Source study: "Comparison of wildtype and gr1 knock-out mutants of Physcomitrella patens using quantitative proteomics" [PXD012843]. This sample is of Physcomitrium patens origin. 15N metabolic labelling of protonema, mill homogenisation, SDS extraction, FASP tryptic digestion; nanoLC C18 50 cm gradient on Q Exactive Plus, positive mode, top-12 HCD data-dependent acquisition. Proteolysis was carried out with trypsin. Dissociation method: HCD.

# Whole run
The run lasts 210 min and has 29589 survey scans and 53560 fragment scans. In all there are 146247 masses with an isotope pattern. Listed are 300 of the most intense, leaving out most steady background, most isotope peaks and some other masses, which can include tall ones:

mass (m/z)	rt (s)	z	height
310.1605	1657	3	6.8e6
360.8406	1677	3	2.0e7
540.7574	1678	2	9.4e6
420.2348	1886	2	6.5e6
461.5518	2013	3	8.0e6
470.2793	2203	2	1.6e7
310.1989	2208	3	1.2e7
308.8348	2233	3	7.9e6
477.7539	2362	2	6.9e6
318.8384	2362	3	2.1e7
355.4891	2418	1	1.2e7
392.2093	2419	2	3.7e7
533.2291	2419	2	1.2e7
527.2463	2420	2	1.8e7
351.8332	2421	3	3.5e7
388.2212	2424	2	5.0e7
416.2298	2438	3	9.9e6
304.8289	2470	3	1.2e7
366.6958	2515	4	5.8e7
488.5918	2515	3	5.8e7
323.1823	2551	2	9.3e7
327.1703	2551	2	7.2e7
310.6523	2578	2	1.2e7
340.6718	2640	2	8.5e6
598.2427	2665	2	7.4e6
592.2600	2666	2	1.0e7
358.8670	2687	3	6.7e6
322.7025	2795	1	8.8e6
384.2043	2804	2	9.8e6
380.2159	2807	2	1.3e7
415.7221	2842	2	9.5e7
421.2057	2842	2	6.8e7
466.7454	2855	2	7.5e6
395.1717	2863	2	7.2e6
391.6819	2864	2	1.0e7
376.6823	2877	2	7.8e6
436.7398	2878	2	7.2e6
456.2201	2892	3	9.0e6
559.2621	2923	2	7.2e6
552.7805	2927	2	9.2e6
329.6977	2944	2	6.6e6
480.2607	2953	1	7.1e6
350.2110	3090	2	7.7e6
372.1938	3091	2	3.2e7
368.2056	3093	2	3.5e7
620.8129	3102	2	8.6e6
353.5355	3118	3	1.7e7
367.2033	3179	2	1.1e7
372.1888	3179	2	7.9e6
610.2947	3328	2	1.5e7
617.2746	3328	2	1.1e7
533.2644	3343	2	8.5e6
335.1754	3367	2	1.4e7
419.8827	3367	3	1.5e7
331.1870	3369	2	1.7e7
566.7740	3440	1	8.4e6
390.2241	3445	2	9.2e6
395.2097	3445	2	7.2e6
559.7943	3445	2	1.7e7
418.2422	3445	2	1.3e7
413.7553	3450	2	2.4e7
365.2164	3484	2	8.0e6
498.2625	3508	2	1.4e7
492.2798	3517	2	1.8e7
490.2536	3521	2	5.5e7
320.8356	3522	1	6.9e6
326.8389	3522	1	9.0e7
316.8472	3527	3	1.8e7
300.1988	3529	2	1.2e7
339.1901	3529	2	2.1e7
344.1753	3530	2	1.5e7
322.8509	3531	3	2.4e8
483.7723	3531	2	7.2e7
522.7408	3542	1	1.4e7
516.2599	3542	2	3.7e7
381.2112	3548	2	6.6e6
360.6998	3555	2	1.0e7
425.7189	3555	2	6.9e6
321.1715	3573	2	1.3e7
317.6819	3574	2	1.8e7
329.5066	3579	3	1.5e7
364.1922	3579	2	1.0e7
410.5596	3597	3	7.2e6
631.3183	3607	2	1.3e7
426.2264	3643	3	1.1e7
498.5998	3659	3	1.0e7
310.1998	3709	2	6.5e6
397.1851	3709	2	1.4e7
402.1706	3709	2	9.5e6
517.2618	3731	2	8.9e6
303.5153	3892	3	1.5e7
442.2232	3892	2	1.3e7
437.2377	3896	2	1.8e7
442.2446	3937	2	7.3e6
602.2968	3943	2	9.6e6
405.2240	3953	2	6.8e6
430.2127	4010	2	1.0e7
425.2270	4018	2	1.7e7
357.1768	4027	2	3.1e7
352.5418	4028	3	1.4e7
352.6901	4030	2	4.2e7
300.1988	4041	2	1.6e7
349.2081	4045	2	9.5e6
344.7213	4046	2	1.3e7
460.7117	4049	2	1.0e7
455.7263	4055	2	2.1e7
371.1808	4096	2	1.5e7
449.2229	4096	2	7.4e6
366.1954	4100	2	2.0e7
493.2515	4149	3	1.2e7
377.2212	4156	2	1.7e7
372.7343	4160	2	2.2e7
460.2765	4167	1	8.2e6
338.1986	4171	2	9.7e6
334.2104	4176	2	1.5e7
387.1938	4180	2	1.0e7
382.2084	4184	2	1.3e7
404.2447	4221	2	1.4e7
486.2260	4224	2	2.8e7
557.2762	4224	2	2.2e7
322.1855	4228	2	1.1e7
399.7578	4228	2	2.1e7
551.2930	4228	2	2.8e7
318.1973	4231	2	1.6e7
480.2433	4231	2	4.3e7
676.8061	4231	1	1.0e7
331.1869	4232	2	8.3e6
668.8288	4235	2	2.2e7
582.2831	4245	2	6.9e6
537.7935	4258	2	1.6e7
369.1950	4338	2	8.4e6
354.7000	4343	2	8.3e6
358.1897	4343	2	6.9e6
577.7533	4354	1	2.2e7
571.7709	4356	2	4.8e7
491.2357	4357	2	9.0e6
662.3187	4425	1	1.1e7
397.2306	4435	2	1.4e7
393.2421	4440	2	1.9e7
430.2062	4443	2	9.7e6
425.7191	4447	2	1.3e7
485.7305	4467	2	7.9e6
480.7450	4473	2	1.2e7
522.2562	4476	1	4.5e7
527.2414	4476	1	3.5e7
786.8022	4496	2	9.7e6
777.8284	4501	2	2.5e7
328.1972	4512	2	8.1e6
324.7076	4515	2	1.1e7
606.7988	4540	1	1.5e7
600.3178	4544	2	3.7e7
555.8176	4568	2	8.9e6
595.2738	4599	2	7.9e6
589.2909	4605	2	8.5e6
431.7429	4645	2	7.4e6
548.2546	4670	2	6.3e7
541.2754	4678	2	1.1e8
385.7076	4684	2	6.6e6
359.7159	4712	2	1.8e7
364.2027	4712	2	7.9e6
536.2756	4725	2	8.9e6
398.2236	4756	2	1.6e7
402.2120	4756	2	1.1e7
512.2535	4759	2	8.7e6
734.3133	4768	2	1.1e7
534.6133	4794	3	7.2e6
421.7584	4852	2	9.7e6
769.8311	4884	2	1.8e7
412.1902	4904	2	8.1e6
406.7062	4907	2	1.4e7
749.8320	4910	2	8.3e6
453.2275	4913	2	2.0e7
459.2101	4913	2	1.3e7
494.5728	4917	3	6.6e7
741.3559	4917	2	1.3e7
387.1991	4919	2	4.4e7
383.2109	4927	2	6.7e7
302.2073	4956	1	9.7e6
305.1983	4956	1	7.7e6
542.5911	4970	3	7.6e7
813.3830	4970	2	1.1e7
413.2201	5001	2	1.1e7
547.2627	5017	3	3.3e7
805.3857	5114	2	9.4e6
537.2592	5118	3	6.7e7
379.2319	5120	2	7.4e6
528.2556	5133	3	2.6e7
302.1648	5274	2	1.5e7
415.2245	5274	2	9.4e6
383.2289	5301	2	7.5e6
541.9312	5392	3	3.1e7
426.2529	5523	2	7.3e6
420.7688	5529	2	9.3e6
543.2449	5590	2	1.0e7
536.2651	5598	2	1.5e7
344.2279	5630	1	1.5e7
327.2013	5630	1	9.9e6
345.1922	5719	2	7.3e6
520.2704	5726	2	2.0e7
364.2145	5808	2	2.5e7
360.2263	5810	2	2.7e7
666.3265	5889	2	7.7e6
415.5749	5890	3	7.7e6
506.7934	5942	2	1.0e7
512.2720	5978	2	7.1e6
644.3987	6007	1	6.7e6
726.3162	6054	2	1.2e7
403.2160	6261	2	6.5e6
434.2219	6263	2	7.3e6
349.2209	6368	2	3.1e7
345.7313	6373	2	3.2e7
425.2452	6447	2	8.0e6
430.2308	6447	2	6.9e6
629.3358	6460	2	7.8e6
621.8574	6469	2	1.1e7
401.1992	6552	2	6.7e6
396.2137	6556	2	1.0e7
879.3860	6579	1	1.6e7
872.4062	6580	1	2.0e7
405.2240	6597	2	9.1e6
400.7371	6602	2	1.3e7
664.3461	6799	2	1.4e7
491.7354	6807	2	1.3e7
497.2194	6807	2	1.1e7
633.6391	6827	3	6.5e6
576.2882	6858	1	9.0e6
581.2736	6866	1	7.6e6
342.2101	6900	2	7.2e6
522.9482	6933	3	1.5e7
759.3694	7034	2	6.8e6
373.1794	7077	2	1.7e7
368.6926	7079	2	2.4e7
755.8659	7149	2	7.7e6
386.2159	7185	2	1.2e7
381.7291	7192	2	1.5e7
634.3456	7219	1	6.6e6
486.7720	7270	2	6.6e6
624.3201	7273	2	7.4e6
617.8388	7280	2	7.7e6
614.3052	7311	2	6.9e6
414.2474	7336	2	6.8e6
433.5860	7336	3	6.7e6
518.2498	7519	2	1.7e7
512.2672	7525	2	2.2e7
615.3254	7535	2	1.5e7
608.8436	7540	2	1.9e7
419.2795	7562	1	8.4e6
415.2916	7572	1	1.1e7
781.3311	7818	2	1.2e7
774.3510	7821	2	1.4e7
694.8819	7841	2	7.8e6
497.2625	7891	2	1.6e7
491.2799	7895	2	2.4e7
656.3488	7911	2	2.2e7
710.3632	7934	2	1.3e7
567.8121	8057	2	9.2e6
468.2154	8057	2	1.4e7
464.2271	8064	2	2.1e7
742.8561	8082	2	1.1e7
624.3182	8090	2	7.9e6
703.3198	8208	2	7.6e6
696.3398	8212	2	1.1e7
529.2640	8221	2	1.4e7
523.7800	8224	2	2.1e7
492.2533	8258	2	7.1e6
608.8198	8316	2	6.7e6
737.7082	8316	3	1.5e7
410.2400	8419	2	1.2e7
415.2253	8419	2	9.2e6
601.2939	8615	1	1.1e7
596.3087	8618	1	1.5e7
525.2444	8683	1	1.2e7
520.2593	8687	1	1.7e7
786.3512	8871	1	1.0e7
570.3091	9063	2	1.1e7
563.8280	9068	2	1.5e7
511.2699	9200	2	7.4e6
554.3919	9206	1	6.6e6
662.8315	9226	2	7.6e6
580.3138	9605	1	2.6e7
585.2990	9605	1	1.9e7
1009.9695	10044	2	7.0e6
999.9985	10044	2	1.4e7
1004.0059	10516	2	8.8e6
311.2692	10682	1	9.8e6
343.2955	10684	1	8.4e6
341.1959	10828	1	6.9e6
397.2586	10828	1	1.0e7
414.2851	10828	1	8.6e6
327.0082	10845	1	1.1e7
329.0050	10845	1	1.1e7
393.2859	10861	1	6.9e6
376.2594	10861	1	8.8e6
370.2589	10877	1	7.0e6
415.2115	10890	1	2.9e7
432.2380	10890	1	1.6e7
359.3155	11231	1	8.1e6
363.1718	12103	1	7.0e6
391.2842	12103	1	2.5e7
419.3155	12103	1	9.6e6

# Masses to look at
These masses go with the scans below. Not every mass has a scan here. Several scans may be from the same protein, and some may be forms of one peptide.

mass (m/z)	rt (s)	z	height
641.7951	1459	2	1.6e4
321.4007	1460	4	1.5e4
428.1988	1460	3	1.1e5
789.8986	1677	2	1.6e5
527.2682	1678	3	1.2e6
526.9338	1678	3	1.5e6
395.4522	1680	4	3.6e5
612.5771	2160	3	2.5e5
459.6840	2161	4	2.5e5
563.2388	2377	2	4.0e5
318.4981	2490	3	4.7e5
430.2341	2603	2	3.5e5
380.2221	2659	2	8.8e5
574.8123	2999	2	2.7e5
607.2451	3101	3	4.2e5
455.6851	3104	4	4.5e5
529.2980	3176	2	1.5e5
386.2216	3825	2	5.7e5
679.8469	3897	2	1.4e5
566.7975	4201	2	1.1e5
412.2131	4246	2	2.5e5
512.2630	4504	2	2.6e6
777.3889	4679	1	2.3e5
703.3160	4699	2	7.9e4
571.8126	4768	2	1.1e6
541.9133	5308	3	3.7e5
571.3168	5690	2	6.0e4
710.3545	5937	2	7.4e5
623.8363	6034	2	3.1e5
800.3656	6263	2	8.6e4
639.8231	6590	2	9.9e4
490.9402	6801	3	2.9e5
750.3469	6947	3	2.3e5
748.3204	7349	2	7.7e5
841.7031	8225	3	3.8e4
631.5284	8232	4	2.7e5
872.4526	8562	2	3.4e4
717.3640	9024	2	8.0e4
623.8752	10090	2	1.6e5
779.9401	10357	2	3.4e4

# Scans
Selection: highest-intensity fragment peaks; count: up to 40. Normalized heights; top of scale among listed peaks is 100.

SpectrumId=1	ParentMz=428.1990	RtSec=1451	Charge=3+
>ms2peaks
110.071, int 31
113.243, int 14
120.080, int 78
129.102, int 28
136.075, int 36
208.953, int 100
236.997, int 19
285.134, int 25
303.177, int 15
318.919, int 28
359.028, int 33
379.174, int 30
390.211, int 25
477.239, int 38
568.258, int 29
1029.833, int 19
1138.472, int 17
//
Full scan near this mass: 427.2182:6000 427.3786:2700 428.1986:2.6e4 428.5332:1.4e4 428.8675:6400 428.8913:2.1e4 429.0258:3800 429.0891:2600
Fragment ions: 110.071 immonium H, 120.080 immonium F, 136.075 immonium Y, 285.134 b2, 303.177 y2, 379.174 y9(3+), 390.211 y3, 477.239 y4, 568.258 y9(2+)
Candidate sequences:
* FHDKDYSSQR | 0.99
From: Small ribosomal subunit protein uS15c (rps15, Q6YXP6)

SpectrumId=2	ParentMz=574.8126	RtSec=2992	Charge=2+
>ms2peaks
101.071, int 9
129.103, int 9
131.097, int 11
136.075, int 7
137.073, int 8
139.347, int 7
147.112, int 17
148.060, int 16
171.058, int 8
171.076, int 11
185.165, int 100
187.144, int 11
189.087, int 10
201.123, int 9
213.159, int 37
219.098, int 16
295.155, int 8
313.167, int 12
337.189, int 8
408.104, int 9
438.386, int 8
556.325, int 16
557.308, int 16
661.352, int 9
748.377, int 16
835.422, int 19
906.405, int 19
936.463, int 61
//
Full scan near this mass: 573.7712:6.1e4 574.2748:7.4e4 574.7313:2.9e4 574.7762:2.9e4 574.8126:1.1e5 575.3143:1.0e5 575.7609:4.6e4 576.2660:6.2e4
Fragment ions: 101.071 immonium Q, 129.103 y1-H2O, 147.112 y1, 171.076 int(TS-H2O), 185.165 a2, 189.087 int(TS), 201.123 int(VT), 213.159 b2, 661.352 y6, 748.377 y7, 835.422 y8, 936.463 y9
Candidate sequences:
* LVTSSADQTVK | 0.99
From: Eukaryotic translation initiation factor 3 subunit I (LOC112294554, A9SCC8)

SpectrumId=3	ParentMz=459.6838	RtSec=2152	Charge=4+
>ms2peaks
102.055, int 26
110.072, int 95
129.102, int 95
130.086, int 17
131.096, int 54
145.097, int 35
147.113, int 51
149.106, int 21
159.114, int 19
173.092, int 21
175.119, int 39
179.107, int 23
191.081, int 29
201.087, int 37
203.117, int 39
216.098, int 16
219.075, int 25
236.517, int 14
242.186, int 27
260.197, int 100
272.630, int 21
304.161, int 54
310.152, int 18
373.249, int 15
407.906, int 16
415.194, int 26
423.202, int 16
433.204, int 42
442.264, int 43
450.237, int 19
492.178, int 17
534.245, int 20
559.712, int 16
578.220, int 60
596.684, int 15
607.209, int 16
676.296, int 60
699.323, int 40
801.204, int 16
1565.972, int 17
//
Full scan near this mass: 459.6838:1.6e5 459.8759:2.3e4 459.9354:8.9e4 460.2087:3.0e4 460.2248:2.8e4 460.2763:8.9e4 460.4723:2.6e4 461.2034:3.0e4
Fragment ions: 102.055 immonium E, 110.072 immonium H, 145.097 a2, 173.092 b2, 175.119 y1, 304.161 y2, 310.152 b3, 415.194 y3-H2O, 433.204 y3, 559.712 y9-NH3(2+), 578.220 b10(2+)
Candidate sequences:
* TAHDFESHDDM[Oxidation]TEER | 0.99
From: Photosystem I P700 chlorophyll a apoprotein A2 (psaB, Q8MFA2)

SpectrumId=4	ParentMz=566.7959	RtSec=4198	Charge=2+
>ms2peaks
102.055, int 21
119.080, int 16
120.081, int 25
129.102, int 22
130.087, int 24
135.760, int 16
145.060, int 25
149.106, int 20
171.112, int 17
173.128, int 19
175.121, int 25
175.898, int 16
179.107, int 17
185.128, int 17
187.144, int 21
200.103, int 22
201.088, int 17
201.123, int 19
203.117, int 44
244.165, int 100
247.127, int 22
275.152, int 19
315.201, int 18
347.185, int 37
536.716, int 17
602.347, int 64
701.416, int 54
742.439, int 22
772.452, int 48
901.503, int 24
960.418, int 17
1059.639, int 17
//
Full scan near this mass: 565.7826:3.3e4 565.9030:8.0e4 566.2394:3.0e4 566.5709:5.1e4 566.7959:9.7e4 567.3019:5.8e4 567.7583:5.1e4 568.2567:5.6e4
Fragment ions: 102.055 immonium E, 129.102 y1-H2O, 130.087 y1-NH3, 145.060 b2, 171.112 int(AV), 173.128 int(SL-CO), 185.128 int(LA), 201.088 int(EA), 201.123 int(SL), 244.165 y2, 315.201 y3, 602.347 y6, 701.416 y7, 772.452 y8, 901.503 y9
Candidate sequences:
* SGSEAVSSLAPK | 0.99
From: LysM domain-containing protein (PHYPA_008345, A0A2K1KDW3)

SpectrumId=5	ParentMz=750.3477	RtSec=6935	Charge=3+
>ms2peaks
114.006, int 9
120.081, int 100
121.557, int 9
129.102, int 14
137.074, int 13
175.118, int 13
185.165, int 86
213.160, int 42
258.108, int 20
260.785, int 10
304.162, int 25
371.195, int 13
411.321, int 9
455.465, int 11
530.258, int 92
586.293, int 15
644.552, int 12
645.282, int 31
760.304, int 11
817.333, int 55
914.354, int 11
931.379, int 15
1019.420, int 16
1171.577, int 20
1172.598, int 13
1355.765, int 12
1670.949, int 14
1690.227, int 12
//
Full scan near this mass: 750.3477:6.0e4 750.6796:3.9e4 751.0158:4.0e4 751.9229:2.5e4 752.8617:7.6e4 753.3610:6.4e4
Fragment ions: 120.081 immonium F, 175.118 y1, 185.165 a2, 213.160 b2, 258.108 int(EQ), 304.162 y2, 371.195 int(LEQ), 530.258 y4, 586.293 b10(2+), 645.282 y5, 760.304 y6, 817.333 y7, 914.354 y8-NH3, 931.379 y8, 1171.577 b10
Candidate sequences:
* VLEQIKDETDFNGDDPEER | 0.99
From: Uncharacterized protein (LOC112293625, A9SIC8)

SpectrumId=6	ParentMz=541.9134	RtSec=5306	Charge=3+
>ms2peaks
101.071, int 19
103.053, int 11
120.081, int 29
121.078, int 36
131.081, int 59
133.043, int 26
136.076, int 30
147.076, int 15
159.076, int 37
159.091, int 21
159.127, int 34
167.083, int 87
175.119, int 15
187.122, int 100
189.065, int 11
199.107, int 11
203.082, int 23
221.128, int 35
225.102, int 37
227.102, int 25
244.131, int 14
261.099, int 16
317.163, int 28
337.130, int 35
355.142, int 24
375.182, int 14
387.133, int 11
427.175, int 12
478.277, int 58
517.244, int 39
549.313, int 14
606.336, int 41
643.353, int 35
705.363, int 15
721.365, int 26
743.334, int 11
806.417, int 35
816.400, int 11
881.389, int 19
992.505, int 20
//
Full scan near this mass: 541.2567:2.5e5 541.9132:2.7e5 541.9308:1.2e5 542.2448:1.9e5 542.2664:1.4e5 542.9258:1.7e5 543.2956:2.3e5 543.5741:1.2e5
Fragment ions: 120.081 immonium F, 133.043 immonium C(cam), 175.119 y1, 227.102 b2-NH3, 244.131 b2, 387.133 int(C[Carbamidomethyl]PE), 478.277 y4, 517.244 b4, 549.313 y5, 606.336 y6, 721.365 y7, 743.334 b6, 881.389 y8
Candidate sequences:
* KDLC[Carbamidomethyl]PEC[Carbamidomethyl]DGAGFVR | 0.99
From: CR-type domain-containing protein (LOC112290664, A0A2K1JL20)

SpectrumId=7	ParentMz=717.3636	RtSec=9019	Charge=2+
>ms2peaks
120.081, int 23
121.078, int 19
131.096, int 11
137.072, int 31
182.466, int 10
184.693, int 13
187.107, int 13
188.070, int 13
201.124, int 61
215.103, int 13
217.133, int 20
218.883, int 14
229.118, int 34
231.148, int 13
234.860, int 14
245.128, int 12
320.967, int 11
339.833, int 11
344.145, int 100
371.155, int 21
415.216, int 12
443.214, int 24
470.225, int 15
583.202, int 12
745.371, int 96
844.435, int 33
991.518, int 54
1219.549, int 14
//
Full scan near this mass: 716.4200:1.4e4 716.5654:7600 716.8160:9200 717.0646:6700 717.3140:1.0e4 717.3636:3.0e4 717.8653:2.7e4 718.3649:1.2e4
Fragment ions: 120.081 immonium F, 187.107 int(DV-CO), 201.124 a2, 215.103 int(DV), 229.118 b2, 344.145 b3, 371.155 int(PSDA), 415.216 a4, 443.214 b4, 470.225 int(PSDAV), 745.371 y7, 844.435 y8
Candidate sequences:
* DLDVFVPSDAVEK | 0.90
From: LysM domain-containing protein (PHYPA_008345, A0A2K1KDW3)

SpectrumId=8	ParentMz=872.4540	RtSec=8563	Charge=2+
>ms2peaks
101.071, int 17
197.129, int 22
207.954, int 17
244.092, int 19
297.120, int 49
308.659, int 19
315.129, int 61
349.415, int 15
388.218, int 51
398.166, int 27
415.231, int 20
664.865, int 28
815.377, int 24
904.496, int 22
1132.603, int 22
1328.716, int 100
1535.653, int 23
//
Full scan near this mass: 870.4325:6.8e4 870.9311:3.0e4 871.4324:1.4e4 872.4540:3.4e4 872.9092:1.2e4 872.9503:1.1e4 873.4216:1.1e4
Fragment ions: 101.071 immonium Q, 197.129 int(PV), 244.092 b2, 297.120 b3-H2O, 315.129 b3, 388.218 y4, 398.166 b4-H2O, 664.865 y12(2+), 904.496 y8, 1132.603 y10, 1328.716 y12
Candidate sequences:
* ENATPVEVFQQIGPSK | 0.90
From: Thioredoxin domain-containing protein (LOC112275382, A0A2K1ILR2)

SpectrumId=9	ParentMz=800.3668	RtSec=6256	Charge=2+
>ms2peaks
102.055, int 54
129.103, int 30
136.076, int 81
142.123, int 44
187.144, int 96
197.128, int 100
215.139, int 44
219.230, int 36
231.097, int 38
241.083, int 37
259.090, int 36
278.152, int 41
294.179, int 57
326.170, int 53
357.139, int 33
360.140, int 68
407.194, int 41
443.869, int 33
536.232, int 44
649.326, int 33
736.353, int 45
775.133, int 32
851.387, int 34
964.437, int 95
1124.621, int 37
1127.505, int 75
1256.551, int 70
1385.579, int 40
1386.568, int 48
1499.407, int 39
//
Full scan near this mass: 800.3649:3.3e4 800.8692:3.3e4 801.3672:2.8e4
Fragment ions: 102.055 immonium E, 129.103 y1-H2O, 136.076 immonium Y, 187.144 a2, 197.128 b2-H2O, 215.139 b2, 231.097 int(TE), 241.083 int(EE-H2O), 259.090 int(EE), 278.152 y2, 326.170 b3-H2O, 360.140 int(TEE), 407.194 y3, 536.232 y4, 649.326 y5, 736.353 y6, 964.437 y8, 1127.505 y9, 1256.551 y10, 1385.579 y11
Candidate sequences:
* LTEEYNNSLEEMK | 0.99
From: Uncharacterized protein (LOC112293625, A9SIC8)

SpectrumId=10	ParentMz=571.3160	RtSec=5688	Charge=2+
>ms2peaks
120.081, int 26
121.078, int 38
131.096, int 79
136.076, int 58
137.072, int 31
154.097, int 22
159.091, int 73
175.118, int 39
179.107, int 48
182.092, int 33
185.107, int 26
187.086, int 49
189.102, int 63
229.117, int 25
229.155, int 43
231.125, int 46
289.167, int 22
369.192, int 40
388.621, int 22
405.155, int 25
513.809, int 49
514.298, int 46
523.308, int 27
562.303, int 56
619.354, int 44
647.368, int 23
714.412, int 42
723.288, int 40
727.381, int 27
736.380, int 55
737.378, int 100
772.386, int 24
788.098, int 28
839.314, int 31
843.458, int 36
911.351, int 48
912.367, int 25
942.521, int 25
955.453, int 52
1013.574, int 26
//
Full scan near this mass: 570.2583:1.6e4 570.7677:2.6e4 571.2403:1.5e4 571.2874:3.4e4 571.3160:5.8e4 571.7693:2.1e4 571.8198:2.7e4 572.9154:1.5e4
Fragment ions: 175.118 y1, 182.092 b2-H2O, 514.298 y4, 562.303 precursor-H2O(2+), 714.412 y6, 843.458 y7, 942.521 y8, 1013.574 y9
Candidate sequences:
* QAVETVPELR | 0.99
From: mannose-6-phosphate isomerase (LOC112283906, A0A2K1KFL2)

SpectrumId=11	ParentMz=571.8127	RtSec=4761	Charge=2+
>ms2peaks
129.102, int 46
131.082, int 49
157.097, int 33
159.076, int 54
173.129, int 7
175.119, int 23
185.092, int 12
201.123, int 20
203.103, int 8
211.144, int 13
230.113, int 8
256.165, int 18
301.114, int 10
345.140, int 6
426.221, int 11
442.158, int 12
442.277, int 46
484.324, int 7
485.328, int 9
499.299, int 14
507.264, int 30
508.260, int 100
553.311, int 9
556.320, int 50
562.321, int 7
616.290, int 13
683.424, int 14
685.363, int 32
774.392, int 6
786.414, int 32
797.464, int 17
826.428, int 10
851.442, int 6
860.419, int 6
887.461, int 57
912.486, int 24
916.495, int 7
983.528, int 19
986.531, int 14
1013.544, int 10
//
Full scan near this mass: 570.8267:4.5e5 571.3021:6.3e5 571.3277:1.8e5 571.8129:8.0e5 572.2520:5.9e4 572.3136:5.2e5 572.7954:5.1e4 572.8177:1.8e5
Fragment ions: 129.102 a2, 157.097 b2, 175.119 y1, 256.165 b3, 499.299 y4, 556.320 y5, 685.363 y6, 786.414 y7, 887.461 y8, 986.531 y9
Candidate sequences:
* GVVTTEGPNLR | 0.99
From: ACT domain-containing protein (LOC112292706, A0A2K1JCN7)

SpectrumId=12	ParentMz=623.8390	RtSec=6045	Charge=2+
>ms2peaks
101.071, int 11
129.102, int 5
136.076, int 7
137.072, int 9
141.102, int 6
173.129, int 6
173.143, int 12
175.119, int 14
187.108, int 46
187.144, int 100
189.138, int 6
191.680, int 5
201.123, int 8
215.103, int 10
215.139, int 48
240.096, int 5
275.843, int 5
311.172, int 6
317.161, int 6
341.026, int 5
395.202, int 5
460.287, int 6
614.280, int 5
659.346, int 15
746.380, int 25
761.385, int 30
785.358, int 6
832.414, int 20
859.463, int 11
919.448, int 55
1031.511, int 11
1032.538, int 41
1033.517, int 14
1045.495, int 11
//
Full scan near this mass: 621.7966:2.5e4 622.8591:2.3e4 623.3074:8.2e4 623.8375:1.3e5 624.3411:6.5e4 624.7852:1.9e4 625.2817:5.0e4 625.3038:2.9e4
Fragment ions: 173.129 int(IS-CO), 175.119 y1, 187.144 a2, 201.123 int(IS), 215.139 b2, 460.287 y4, 761.385 y7, 832.414 y8, 919.448 y9, 1032.538 y10
Candidate sequences:
* TIISAGEDATIR | 0.99
From: Eukaryotic translation initiation factor 3 subunit I (LOC112294554, A9SCC8)

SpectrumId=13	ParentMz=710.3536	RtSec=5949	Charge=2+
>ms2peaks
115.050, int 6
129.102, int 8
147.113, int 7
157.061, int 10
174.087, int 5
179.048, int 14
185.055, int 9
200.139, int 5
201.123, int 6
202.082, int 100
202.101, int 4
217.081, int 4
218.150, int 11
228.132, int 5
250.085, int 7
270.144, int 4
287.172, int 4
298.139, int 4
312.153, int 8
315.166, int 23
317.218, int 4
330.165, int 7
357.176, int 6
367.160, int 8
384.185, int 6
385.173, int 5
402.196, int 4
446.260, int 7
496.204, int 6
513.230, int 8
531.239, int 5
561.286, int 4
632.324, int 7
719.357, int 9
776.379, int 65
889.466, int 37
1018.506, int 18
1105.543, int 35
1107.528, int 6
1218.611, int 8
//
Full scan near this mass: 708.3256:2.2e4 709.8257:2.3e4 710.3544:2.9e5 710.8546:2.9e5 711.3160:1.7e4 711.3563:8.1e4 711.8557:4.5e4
Fragment ions: 129.102 y1-H2O, 147.113 y1, 174.087 a2, 185.055 b2-NH3, 200.139 y2-H2O, 201.123 y2-NH3, 202.082 b2, 217.081 int(SE), 218.150 y2, 228.132 int(NL), 287.172 a3, 298.139 b3-NH3, 312.153 int(LSE-H2O), 315.166 b3, 317.218 y3, 330.165 int(LSE), 384.185 b4-H2O, 385.173 b4-NH3, 402.196 b4, 446.260 y4, 513.230 b5-H2O, 531.239 b5, 561.286 y5, 632.324 y6, 719.357 y7, 776.379 y8, 889.466 y9, 1018.506 y10, 1105.543 y11, 1218.611 y12
Candidate sequences:
* SNLSELGSADEVAK | 0.99
From: PsbP C-terminal domain-containing protein (LOC112274966, A0A2K1L1B1)

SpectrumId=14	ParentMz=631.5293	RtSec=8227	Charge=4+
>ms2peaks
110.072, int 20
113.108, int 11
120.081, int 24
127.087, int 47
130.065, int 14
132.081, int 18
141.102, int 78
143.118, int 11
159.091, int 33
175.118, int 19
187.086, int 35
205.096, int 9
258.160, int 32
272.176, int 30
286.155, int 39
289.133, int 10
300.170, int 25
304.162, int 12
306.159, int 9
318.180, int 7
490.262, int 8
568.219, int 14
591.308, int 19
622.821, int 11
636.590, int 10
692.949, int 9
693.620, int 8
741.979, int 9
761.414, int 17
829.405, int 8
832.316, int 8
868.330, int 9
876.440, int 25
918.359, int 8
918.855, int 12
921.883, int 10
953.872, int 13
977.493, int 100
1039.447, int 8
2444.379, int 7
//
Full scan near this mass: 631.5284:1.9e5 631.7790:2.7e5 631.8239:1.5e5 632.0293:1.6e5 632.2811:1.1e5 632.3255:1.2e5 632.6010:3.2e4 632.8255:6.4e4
Fragment ions: 110.072 immonium H, 120.081 immonium F, 159.091 immonium W, 175.118 y1, 272.176 a2, 300.170 b2, 304.162 y2, 318.180 int(FGI), 490.262 b9-H2O(2+), 568.219 y9(2+), 692.949 y18(3+), 741.979 y19(3+), 832.316 y13(2+), 918.359 y15(2+), 918.855 y15(2+) M+1, 921.883 y16-CH4SO(2+), 953.872 y16(2+)
Candidate sequences:
* IWFGIATAHDFESHDDM[Oxidation]TEER | 0.90
From: Photosystem I P700 chlorophyll a apoprotein A2 (psaB, Q8MFA2)

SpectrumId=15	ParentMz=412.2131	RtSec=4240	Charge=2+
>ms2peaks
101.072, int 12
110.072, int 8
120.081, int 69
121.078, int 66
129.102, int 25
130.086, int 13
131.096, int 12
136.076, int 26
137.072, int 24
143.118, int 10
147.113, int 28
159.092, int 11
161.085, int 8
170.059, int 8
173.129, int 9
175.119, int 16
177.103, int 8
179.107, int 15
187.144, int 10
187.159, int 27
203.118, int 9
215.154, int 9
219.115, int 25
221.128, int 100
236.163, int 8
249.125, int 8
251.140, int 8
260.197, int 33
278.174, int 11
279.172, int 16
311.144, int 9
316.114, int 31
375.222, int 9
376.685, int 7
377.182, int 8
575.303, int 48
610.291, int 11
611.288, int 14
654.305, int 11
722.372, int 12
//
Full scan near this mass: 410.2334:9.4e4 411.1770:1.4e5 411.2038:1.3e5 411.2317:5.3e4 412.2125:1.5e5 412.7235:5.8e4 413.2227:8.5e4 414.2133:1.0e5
Fragment ions: 120.081 immonium F, 129.102 y1-H2O, 130.086 y1-NH3, 147.113 y1, 219.115 int(FA), 221.128 a2, 249.125 b2, 260.197 y2, 316.114 int(AED), 375.222 y3, 575.303 y5, 722.372 y6
Candidate sequences:
* TFAEDLK | 0.99
From: AMP-dependent synthetase/ligase domain-containing protein (LOC112274105, A9U3Q4)

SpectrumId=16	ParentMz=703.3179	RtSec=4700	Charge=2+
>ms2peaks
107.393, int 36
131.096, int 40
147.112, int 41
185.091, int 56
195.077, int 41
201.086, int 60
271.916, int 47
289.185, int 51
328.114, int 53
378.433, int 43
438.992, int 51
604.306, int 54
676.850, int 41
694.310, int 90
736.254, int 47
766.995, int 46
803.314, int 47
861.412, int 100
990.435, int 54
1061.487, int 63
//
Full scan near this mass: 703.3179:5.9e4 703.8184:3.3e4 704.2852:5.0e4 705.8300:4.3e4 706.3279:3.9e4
Fragment ions: 147.112 y1, 201.086 int(AE), 289.185 y3, 328.114 b3-NH3, 604.306 y5, 694.310 precursor-H2O(2+), 861.412 y8, 1061.487 y10
Candidate sequences:
* QTDAEGEAWEAAK | 0.95
From: Uncharacterized protein (LOC112283937, A0A7I4E0H5)

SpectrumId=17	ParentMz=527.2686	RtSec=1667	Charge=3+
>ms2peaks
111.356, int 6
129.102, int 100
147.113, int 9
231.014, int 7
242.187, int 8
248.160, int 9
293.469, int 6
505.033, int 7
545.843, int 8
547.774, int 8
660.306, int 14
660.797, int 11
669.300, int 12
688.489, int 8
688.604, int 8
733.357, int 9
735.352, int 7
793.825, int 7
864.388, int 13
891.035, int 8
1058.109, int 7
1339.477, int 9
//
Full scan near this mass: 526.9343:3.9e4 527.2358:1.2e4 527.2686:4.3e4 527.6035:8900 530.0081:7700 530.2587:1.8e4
Fragment ions: 129.102 y1-H2O, 147.113 y1, 242.187 b2, 248.160 y2, 660.306 y12-H2O(2+), 660.797 y12-NH3(2+), 669.300 y12(2+), 733.357 y13(2+), 735.352 y7, 864.388 y8
Candidate sequences:
* LKEDTKEDAETATK selected as M+1 | 0.90
From: Uncharacterized protein (LOC112293625, A9SIC8)

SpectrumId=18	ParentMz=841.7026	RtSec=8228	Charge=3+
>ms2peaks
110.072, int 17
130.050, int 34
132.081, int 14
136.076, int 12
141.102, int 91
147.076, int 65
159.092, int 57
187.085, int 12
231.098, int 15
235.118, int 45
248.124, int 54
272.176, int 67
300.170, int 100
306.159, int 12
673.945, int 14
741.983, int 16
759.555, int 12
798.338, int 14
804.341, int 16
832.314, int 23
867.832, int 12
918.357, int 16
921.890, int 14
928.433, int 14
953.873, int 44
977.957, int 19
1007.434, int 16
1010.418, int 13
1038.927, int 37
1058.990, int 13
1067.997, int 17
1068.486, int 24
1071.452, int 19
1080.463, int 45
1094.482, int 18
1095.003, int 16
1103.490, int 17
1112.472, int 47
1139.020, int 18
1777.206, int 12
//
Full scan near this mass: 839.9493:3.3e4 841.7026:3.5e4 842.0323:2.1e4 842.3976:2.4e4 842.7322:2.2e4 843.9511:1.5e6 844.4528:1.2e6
Same neutral mass as scan 14, at another charge and at about the same time. Shared peaks include scan 14's b2, y13(2+), y15(2+) and y16(2+).
Fragment ions: 110.072 immonium H, 159.092 immonium W, 272.176 a2, 300.170 b2, 832.314 y13(2+), 867.832 y14(2+), 918.357 y15(2+), 953.873 y16(2+), 1010.418 y17(2+), 1038.927 y18(2+), 1080.463 y19-CH4SO(2+), 1112.472 y19(2+)
Candidate sequences:
* IWFGIATAHDFESHDDM[Oxidation]TEER | 0.90
From: Photosystem I P700 chlorophyll a apoprotein A2 (psaB, Q8MFA2)

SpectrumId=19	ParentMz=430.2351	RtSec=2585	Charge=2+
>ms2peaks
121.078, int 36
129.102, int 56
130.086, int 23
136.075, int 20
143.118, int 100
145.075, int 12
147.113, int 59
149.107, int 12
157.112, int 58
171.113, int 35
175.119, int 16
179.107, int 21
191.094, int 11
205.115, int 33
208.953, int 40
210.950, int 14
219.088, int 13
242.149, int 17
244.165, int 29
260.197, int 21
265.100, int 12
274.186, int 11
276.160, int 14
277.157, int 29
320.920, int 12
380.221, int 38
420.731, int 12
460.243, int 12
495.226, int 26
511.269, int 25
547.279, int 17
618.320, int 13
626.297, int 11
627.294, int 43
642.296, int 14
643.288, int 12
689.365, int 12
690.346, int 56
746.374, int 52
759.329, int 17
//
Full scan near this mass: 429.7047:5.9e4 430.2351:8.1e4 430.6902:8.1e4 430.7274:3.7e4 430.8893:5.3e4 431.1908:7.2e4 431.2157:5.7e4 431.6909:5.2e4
Fragment ions: 143.118 a2, 171.113 b2, 175.119 y1, 242.149 b3, 460.243 y4, 547.279 y5, 618.320 y6, 689.365 y7, 746.374 y8
Candidate sequences:
* IGAASEVGR | 0.99
From: mannose-6-phosphate isomerase (LOC112283906, A0A2K1KFL2)

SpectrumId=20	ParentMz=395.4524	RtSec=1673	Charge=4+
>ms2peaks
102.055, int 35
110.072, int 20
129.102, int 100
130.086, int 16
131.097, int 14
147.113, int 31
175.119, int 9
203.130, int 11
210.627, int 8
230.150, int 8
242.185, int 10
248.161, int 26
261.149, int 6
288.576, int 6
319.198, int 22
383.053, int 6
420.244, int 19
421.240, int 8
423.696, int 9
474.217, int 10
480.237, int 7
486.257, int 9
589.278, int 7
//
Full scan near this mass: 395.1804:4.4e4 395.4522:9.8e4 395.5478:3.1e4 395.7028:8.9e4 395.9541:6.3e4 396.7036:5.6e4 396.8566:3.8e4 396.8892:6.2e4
Fragment ions: 102.055 immonium E, 129.102 y1-H2O, 130.086 y1-NH3, 147.113 y1, 210.627 y4(2+), 230.150 y2-H2O, 242.185 b2, 248.161 y2, 319.198 y3, 420.244 y4, 423.696 y8-H2O(2+), 474.217 int(KEDT), 480.237 b8(2+), 486.257 b4
Candidate sequences:
* LKEDTKEDAETATK | 0.99
From: Uncharacterized protein (LOC112293625, A9SIC8)

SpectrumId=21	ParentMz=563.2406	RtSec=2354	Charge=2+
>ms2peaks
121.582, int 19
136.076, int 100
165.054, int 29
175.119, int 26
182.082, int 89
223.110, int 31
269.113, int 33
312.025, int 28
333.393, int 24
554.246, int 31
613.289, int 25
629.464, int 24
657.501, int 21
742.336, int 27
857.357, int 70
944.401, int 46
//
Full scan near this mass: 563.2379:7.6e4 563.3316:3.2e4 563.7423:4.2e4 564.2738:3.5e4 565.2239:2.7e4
Fragment ions: 136.076 immonium Y, 182.082 y1, 269.113 y2, 613.289 b5, 742.336 b6, 857.357 b7, 944.401 b8
Candidate sequences:
* RPETEEDSY | 0.99
From: ACT domain-containing protein (LOC112292706, A0A2K1JCN7)

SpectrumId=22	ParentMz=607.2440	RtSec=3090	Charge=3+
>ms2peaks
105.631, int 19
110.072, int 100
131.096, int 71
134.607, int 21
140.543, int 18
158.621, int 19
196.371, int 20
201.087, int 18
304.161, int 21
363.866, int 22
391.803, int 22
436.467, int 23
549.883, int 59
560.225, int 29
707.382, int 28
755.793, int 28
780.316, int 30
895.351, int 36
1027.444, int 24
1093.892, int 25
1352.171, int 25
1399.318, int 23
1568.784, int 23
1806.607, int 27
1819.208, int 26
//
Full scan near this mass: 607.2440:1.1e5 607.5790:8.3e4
Fragment ions: 110.072 immonium H, 304.161 y2, 549.883 y13(3+), 560.225 y9(2+), 755.793 y12(2+), 780.316 y6, 895.351 y7
Candidate sequences:
* TAHDFESHDDMTEER | 0.90
From: Photosystem I P700 chlorophyll a apoprotein A2 (psaB, Q8MFA2)

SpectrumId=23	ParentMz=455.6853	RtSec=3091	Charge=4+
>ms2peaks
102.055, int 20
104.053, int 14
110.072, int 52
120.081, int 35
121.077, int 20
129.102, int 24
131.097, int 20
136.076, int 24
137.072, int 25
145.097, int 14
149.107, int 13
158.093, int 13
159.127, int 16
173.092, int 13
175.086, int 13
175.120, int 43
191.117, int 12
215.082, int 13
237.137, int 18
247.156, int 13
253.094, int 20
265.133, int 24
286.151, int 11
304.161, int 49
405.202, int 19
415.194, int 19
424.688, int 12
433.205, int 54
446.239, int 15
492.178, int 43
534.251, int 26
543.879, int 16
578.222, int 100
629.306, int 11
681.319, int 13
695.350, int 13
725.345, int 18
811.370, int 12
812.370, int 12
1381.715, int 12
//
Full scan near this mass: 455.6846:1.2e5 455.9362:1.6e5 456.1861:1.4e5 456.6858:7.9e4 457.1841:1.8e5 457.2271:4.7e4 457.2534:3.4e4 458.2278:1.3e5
Against scan 3, this peptide measures about 15.99 Da lighter. Shared peaks include scan 3's b2, b10(2+), y1, y2 and y3.
Fragment ions: 102.055 immonium E, 104.053 immonium M, 110.072 immonium H, 120.081 immonium F, 145.097 a2, 158.093 y1-NH3, 173.092 b2, 175.120 y1, 253.094 int(HD), 286.151 y2-H2O, 304.161 y2, 415.194 y3-H2O, 433.205 y3, 534.251 y4, 578.222 b10(2+)
Candidate sequences:
* TAHDFESHDDMTEER | 0.90
From: Photosystem I P700 chlorophyll a apoprotein A2 (psaB, Q8MFA2)

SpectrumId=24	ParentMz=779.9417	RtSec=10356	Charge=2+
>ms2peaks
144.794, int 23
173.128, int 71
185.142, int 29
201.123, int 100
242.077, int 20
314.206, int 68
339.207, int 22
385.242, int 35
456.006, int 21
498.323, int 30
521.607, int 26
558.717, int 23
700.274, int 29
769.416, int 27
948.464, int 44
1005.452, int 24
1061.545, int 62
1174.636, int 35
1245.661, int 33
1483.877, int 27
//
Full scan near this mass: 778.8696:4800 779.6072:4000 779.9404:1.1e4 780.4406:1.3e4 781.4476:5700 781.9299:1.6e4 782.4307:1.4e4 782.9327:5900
Fragment ions: 173.128 a2, 201.123 b2, 314.206 b3, 385.242 b4, 498.323 b5, 948.464 y9, 1061.545 y10, 1174.636 y11, 1245.661 y12
Candidate sequences:
* SLLALLDENIATASK | 0.90
From: Uncharacterized protein (LOC112287411, A0A2K1JYP4)

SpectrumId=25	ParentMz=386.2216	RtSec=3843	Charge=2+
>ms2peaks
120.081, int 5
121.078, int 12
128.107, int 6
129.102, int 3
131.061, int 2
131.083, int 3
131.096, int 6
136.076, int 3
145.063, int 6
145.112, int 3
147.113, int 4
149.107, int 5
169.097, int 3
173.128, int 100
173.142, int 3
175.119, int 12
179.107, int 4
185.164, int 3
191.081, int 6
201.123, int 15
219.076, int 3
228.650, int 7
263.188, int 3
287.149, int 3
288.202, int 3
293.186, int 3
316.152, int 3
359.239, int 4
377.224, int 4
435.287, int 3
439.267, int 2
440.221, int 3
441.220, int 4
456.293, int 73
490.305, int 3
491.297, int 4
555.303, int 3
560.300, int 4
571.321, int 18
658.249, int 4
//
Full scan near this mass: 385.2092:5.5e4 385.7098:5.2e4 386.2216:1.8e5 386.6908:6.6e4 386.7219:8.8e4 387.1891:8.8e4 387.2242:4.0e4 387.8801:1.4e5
Fragment ions: 169.097 int(AP), 173.128 a2, 175.119 y1, 201.123 b2, 228.650 y4(2+), 288.202 y2, 316.152 b3, 439.267 y4-NH3, 456.293 y4, 571.321 y5
Candidate sequences:
* SIDAPIR | 0.70
* SIDPAIR | 0.10
The order of two neighbouring residues is in doubt.
From: Uncharacterized protein (A9RTX6), if the peptide is right

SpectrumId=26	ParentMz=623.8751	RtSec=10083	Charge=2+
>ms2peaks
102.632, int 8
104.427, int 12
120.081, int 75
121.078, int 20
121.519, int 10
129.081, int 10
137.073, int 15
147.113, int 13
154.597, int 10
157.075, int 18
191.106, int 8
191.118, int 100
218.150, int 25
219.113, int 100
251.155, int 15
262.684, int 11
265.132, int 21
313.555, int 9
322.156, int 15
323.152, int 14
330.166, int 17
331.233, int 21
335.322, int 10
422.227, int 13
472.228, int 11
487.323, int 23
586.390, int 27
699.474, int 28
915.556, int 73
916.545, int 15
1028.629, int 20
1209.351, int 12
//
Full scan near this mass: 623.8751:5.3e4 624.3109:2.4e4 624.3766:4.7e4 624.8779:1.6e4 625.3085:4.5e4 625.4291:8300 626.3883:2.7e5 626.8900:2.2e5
Fragment ions: 120.081 immonium F, 147.113 y1, 191.118 a2, 218.150 y2, 219.113 b2, 330.166 int(ISE), 331.233 y3, 487.323 y5, 586.390 y6, 699.474 y7, 915.556 y9, 1028.629 y10
Candidate sequences:
* AFISEIVGVIAK | 0.99
From: Uncharacterized protein (LOC112293625, A9SIC8)

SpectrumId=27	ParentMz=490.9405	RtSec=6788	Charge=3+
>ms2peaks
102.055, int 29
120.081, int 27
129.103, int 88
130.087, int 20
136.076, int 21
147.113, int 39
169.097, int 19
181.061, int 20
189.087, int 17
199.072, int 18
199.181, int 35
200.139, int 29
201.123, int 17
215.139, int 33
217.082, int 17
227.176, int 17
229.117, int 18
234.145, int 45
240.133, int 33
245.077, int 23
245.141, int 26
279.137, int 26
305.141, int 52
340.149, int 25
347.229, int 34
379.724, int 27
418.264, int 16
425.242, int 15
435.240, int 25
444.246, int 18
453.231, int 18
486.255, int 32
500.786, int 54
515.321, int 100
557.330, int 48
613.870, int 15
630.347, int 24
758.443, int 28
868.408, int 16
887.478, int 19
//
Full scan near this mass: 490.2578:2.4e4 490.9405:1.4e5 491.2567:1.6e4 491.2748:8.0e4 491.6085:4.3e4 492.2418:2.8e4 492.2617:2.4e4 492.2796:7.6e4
Fragment ions: 102.055 a1, 129.103 y1-H2O, 130.087 y1-NH3, 147.113 y1, 169.097 int(PA), 199.181 int(LL-CO), 201.123 y4-NH3(2+), 217.082 a2, 227.176 int(LL), 229.117 int(DL), 234.145 y2, 245.077 b2, 340.149 b3-H2O, 347.229 y3, 379.724 y7(2+), 418.264 y4, 435.240 y8-H2O(2+), 444.246 y8(2+), 453.231 b4-H2O, 486.255 int(LEKD), 500.786 y9(2+), 515.321 y5, 557.330 y10(2+), 613.870 y11(2+), 630.347 y6, 758.443 y7, 887.478 y8
Candidate sequences:
* EDLLLEKDPALSK | 0.99
From: Uncharacterized protein (LOC112284870, A0A2K1KAR8)

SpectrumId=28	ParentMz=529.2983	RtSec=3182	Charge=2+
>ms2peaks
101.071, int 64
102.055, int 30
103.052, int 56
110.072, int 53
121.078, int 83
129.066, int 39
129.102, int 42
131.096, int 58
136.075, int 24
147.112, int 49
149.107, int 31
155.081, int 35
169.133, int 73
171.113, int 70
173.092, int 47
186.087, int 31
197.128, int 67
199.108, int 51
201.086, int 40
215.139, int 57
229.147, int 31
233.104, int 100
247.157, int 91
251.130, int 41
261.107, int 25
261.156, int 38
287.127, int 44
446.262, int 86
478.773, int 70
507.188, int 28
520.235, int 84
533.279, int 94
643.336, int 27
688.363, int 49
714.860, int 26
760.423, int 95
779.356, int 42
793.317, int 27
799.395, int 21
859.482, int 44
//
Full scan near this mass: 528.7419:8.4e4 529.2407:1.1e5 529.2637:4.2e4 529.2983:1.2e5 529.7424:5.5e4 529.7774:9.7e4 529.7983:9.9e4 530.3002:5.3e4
Fragment ions: 101.071 immonium Q, 129.102 y1-H2O, 147.112 y1, 171.113 a2, 199.108 b2, 446.262 y4, 478.773 y9(2+), 760.423 y7, 859.482 y8
Candidate sequences:
* TPVSQVPTTK | 0.99
From: asparagine--tRNA ligase (LOC112290228, A0A2K1LB12)

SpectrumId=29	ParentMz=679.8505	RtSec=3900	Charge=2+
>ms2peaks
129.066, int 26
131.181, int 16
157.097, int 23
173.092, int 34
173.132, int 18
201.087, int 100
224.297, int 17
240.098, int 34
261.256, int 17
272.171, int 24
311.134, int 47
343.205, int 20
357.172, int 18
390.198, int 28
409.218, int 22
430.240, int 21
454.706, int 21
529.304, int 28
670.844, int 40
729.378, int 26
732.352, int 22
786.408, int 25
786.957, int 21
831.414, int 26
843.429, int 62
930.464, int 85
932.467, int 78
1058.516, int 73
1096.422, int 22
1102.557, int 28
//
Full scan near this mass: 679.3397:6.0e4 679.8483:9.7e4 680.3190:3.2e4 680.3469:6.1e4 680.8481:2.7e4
Fragment ions: 240.098 b2-NH3, 311.134 b3-NH3, 390.198 y4, 409.218 b4-H2O, 670.844 precursor-H2O(2+), 732.352 y7, 831.414 y8, 932.467 y9
Candidate sequences:
* QQAVTVENVGGEK | 0.90
From: AMP-dependent synthetase/ligase domain-containing protein (LOC112274105, A9U3Q4)

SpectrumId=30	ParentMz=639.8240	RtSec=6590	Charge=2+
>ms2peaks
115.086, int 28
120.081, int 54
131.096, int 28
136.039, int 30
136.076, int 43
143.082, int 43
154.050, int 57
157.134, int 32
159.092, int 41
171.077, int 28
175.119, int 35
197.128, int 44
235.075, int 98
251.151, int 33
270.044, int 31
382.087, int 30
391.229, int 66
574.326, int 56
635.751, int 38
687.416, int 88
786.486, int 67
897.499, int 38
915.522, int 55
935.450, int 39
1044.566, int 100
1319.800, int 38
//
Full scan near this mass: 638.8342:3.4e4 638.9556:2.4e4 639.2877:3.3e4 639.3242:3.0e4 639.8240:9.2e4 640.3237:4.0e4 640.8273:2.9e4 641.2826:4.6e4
Fragment ions: 171.077 b2-CH4SO, 175.119 y1, 235.075 b2, 574.326 y5, 687.416 y6, 786.486 y7, 915.522 y8, 1044.566 y9
Candidate sequences:
* SM[Oxidation]EEVLTNALR | 0.99
From: ACT domain-containing protein (LOC112292706, A0A2K1JCN7)

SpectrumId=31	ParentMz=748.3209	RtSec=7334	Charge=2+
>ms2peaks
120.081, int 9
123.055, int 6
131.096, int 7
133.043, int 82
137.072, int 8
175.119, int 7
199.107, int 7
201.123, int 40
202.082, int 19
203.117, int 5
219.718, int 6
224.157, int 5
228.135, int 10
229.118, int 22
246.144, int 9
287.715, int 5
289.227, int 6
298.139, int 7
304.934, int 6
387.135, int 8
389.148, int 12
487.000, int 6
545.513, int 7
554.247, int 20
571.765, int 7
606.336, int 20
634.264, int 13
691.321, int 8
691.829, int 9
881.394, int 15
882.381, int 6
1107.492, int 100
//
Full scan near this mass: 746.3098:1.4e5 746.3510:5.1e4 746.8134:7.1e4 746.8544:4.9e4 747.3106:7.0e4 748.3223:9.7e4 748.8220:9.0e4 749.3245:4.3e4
Compared with scan 6, the neutral mass is about 128.09 Da lighter. Shared peaks include scan 6's y1, y6 and y8. Shifted by that mass: that scan's b4 to 389.148 (b3 here).
Fragment ions: 120.081 immonium F, 133.043 immonium C(cam), 175.119 y1, 201.123 a2, 229.118 b2, 387.135 int(C[Carbamidomethyl]PE), 389.148 b3, 554.247 y10(2+), 606.336 y6, 634.264 y11(2+), 881.394 y8, 1107.492 y10
Candidate sequences:
* DLC[Carbamidomethyl]PEC[Carbamidomethyl]DGAGFVR | 0.90
From: CR-type domain-containing protein (LOC112290664, A0A2K1JL20)

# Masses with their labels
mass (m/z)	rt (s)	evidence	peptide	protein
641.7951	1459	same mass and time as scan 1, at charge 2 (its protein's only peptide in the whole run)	FHDKDYSSQR	rps15 (rests on one peptide)
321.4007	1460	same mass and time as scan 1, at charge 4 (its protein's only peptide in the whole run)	FHDKDYSSQR	rps15 (rests on one peptide)
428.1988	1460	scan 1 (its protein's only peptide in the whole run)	FHDKDYSSQR	rps15 (rests on one peptide)
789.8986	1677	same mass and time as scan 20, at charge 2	LKEDTKEDAETATK	Uncharacterized protein (A9SIC8)
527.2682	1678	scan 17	LKEDTKEDAETATK selected as M+1	Uncharacterized protein (A9SIC8)
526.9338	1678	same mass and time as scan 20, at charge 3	LKEDTKEDAETATK	Uncharacterized protein (A9SIC8)
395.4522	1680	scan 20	LKEDTKEDAETATK	Uncharacterized protein (A9SIC8)
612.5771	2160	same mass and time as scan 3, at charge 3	TAHDFESHDDM[Oxidation]TEER	psaB
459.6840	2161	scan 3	TAHDFESHDDM[Oxidation]TEER	psaB
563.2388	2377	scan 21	RPETEEDSY	ACT domain-containing protein (A0A2K1JCN7)
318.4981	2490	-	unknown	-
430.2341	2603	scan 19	IGAASEVGR	mannose-6-phosphate isomerase (A0A2K1KFL2)
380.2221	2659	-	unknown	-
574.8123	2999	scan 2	LVTSSADQTVK	Eukaryotic translation initiation factor 3 subunit I (A9SCC8)
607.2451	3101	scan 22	TAHDFESHDDMTEER	psaB
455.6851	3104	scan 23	TAHDFESHDDMTEER	psaB
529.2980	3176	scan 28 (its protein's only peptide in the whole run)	TPVSQVPTTK	asparagine--tRNA ligase (A0A2K1LB12) (rests on one peptide)
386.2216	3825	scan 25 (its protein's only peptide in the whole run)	SIDAPIR (uncertain)	Uncharacterized protein (A9RTX6), if the peptide is right (rests on one peptide)
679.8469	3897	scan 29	QQAVTVENVGGEK	AMP-dependent synthetase/ligase domain-containing protein (A9U3Q4)
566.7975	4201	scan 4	SGSEAVSSLAPK	LysM domain-containing protein (A0A2K1KDW3)
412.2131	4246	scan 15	TFAEDLK	AMP-dependent synthetase/ligase domain-containing protein (A9U3Q4)
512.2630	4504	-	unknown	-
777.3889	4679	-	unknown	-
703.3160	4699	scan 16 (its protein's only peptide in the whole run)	QTDAEGEAWEAAK	Uncharacterized protein (A0A7I4E0H5) (rests on one peptide)
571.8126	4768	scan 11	GVVTTEGPNLR	ACT domain-containing protein (A0A2K1JCN7)
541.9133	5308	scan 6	KDLC[Carbamidomethyl]PEC[Carbamidomethyl]DGAGFVR	CR-type domain-containing protein (A0A2K1JL20)
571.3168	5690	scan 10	QAVETVPELR	mannose-6-phosphate isomerase (A0A2K1KFL2)
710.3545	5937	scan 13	SNLSELGSADEVAK	PsbP C-terminal domain-containing protein (A0A2K1L1B1)
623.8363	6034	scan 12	TIISAGEDATIR	Eukaryotic translation initiation factor 3 subunit I (A9SCC8)
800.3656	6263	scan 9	LTEEYNNSLEEMK	Uncharacterized protein (A9SIC8)
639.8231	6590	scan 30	SM[Oxidation]EEVLTNALR	ACT domain-containing protein (A0A2K1JCN7)
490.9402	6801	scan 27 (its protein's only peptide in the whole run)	EDLLLEKDPALSK	Uncharacterized protein (A0A2K1KAR8) (rests on one peptide)
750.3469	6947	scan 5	VLEQIKDETDFNGDDPEER	Uncharacterized protein (A9SIC8)
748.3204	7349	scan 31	DLC[Carbamidomethyl]PEC[Carbamidomethyl]DGAGFVR	CR-type domain-containing protein (A0A2K1JL20)
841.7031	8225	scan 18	IWFGIATAHDFESHDDM[Oxidation]TEER	psaB
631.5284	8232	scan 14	IWFGIATAHDFESHDDM[Oxidation]TEER	psaB
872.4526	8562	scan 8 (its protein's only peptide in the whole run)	ENATPVEVFQQIGPSK	Thioredoxin domain-containing protein (A0A2K1ILR2) (rests on one peptide)
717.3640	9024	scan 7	DLDVFVPSDAVEK	LysM domain-containing protein (A0A2K1KDW3)
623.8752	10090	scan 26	AFISEIVGVIAK	Uncharacterized protein (A9SIC8)
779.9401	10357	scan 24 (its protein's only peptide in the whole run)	SLLALLDENIATASK	Uncharacterized protein (A0A2K1JYP4) (rests on one peptide)

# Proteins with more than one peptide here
- Scans 2 and 12: 2 peptides of Eukaryotic translation initiation factor 3 subunit I (LOC112294554, A9SCC8). These scans cover residues 67-77 and 160-171 of its 326 residues.
- Scans 3, 14, 18, 22 and 23: 2 peptides of Photosystem I P700 chlorophyll a apoprotein A2 (psaB, Q8MFA2). These scans cover residues 21-41 of its 734 residues.
- Scans 4 and 7: 2 peptides of LysM domain-containing protein (PHYPA_008345, A0A2K1KDW3). These scans cover residues 115-127 and 303-314 of its 461 residues.
- Scans 5, 9, 17, 20 and 26: 4 peptides of Uncharacterized protein (LOC112293625, A9SIC8). These scans cover residues 162-175, 204-216, 233-244 and 502-520 of its 625 residues.
- Scans 6 and 31: 2 peptides of CR-type domain-containing protein (LOC112290664, A0A2K1JL20). These scans cover residues 85-98 of its 143 residues.
- Scans 10 and 19: 2 peptides of mannose-6-phosphate isomerase (LOC112283906, A0A2K1KFL2). These scans cover residues 16-24 and 152-161 of its 430 residues.
- Scans 11, 21 and 30: 3 peptides of ACT domain-containing protein (LOC112292706, A0A2K1JCN7). These scans cover residues 141-151, 281-291 and 296-304 of its 304 residues.
- Scans 15 and 29: 2 peptides of AMP-dependent synthetase/ligase domain-containing protein (LOC112274105, A9U3Q4). These scans cover residues 28-40 and 687-693 of its 697 residues.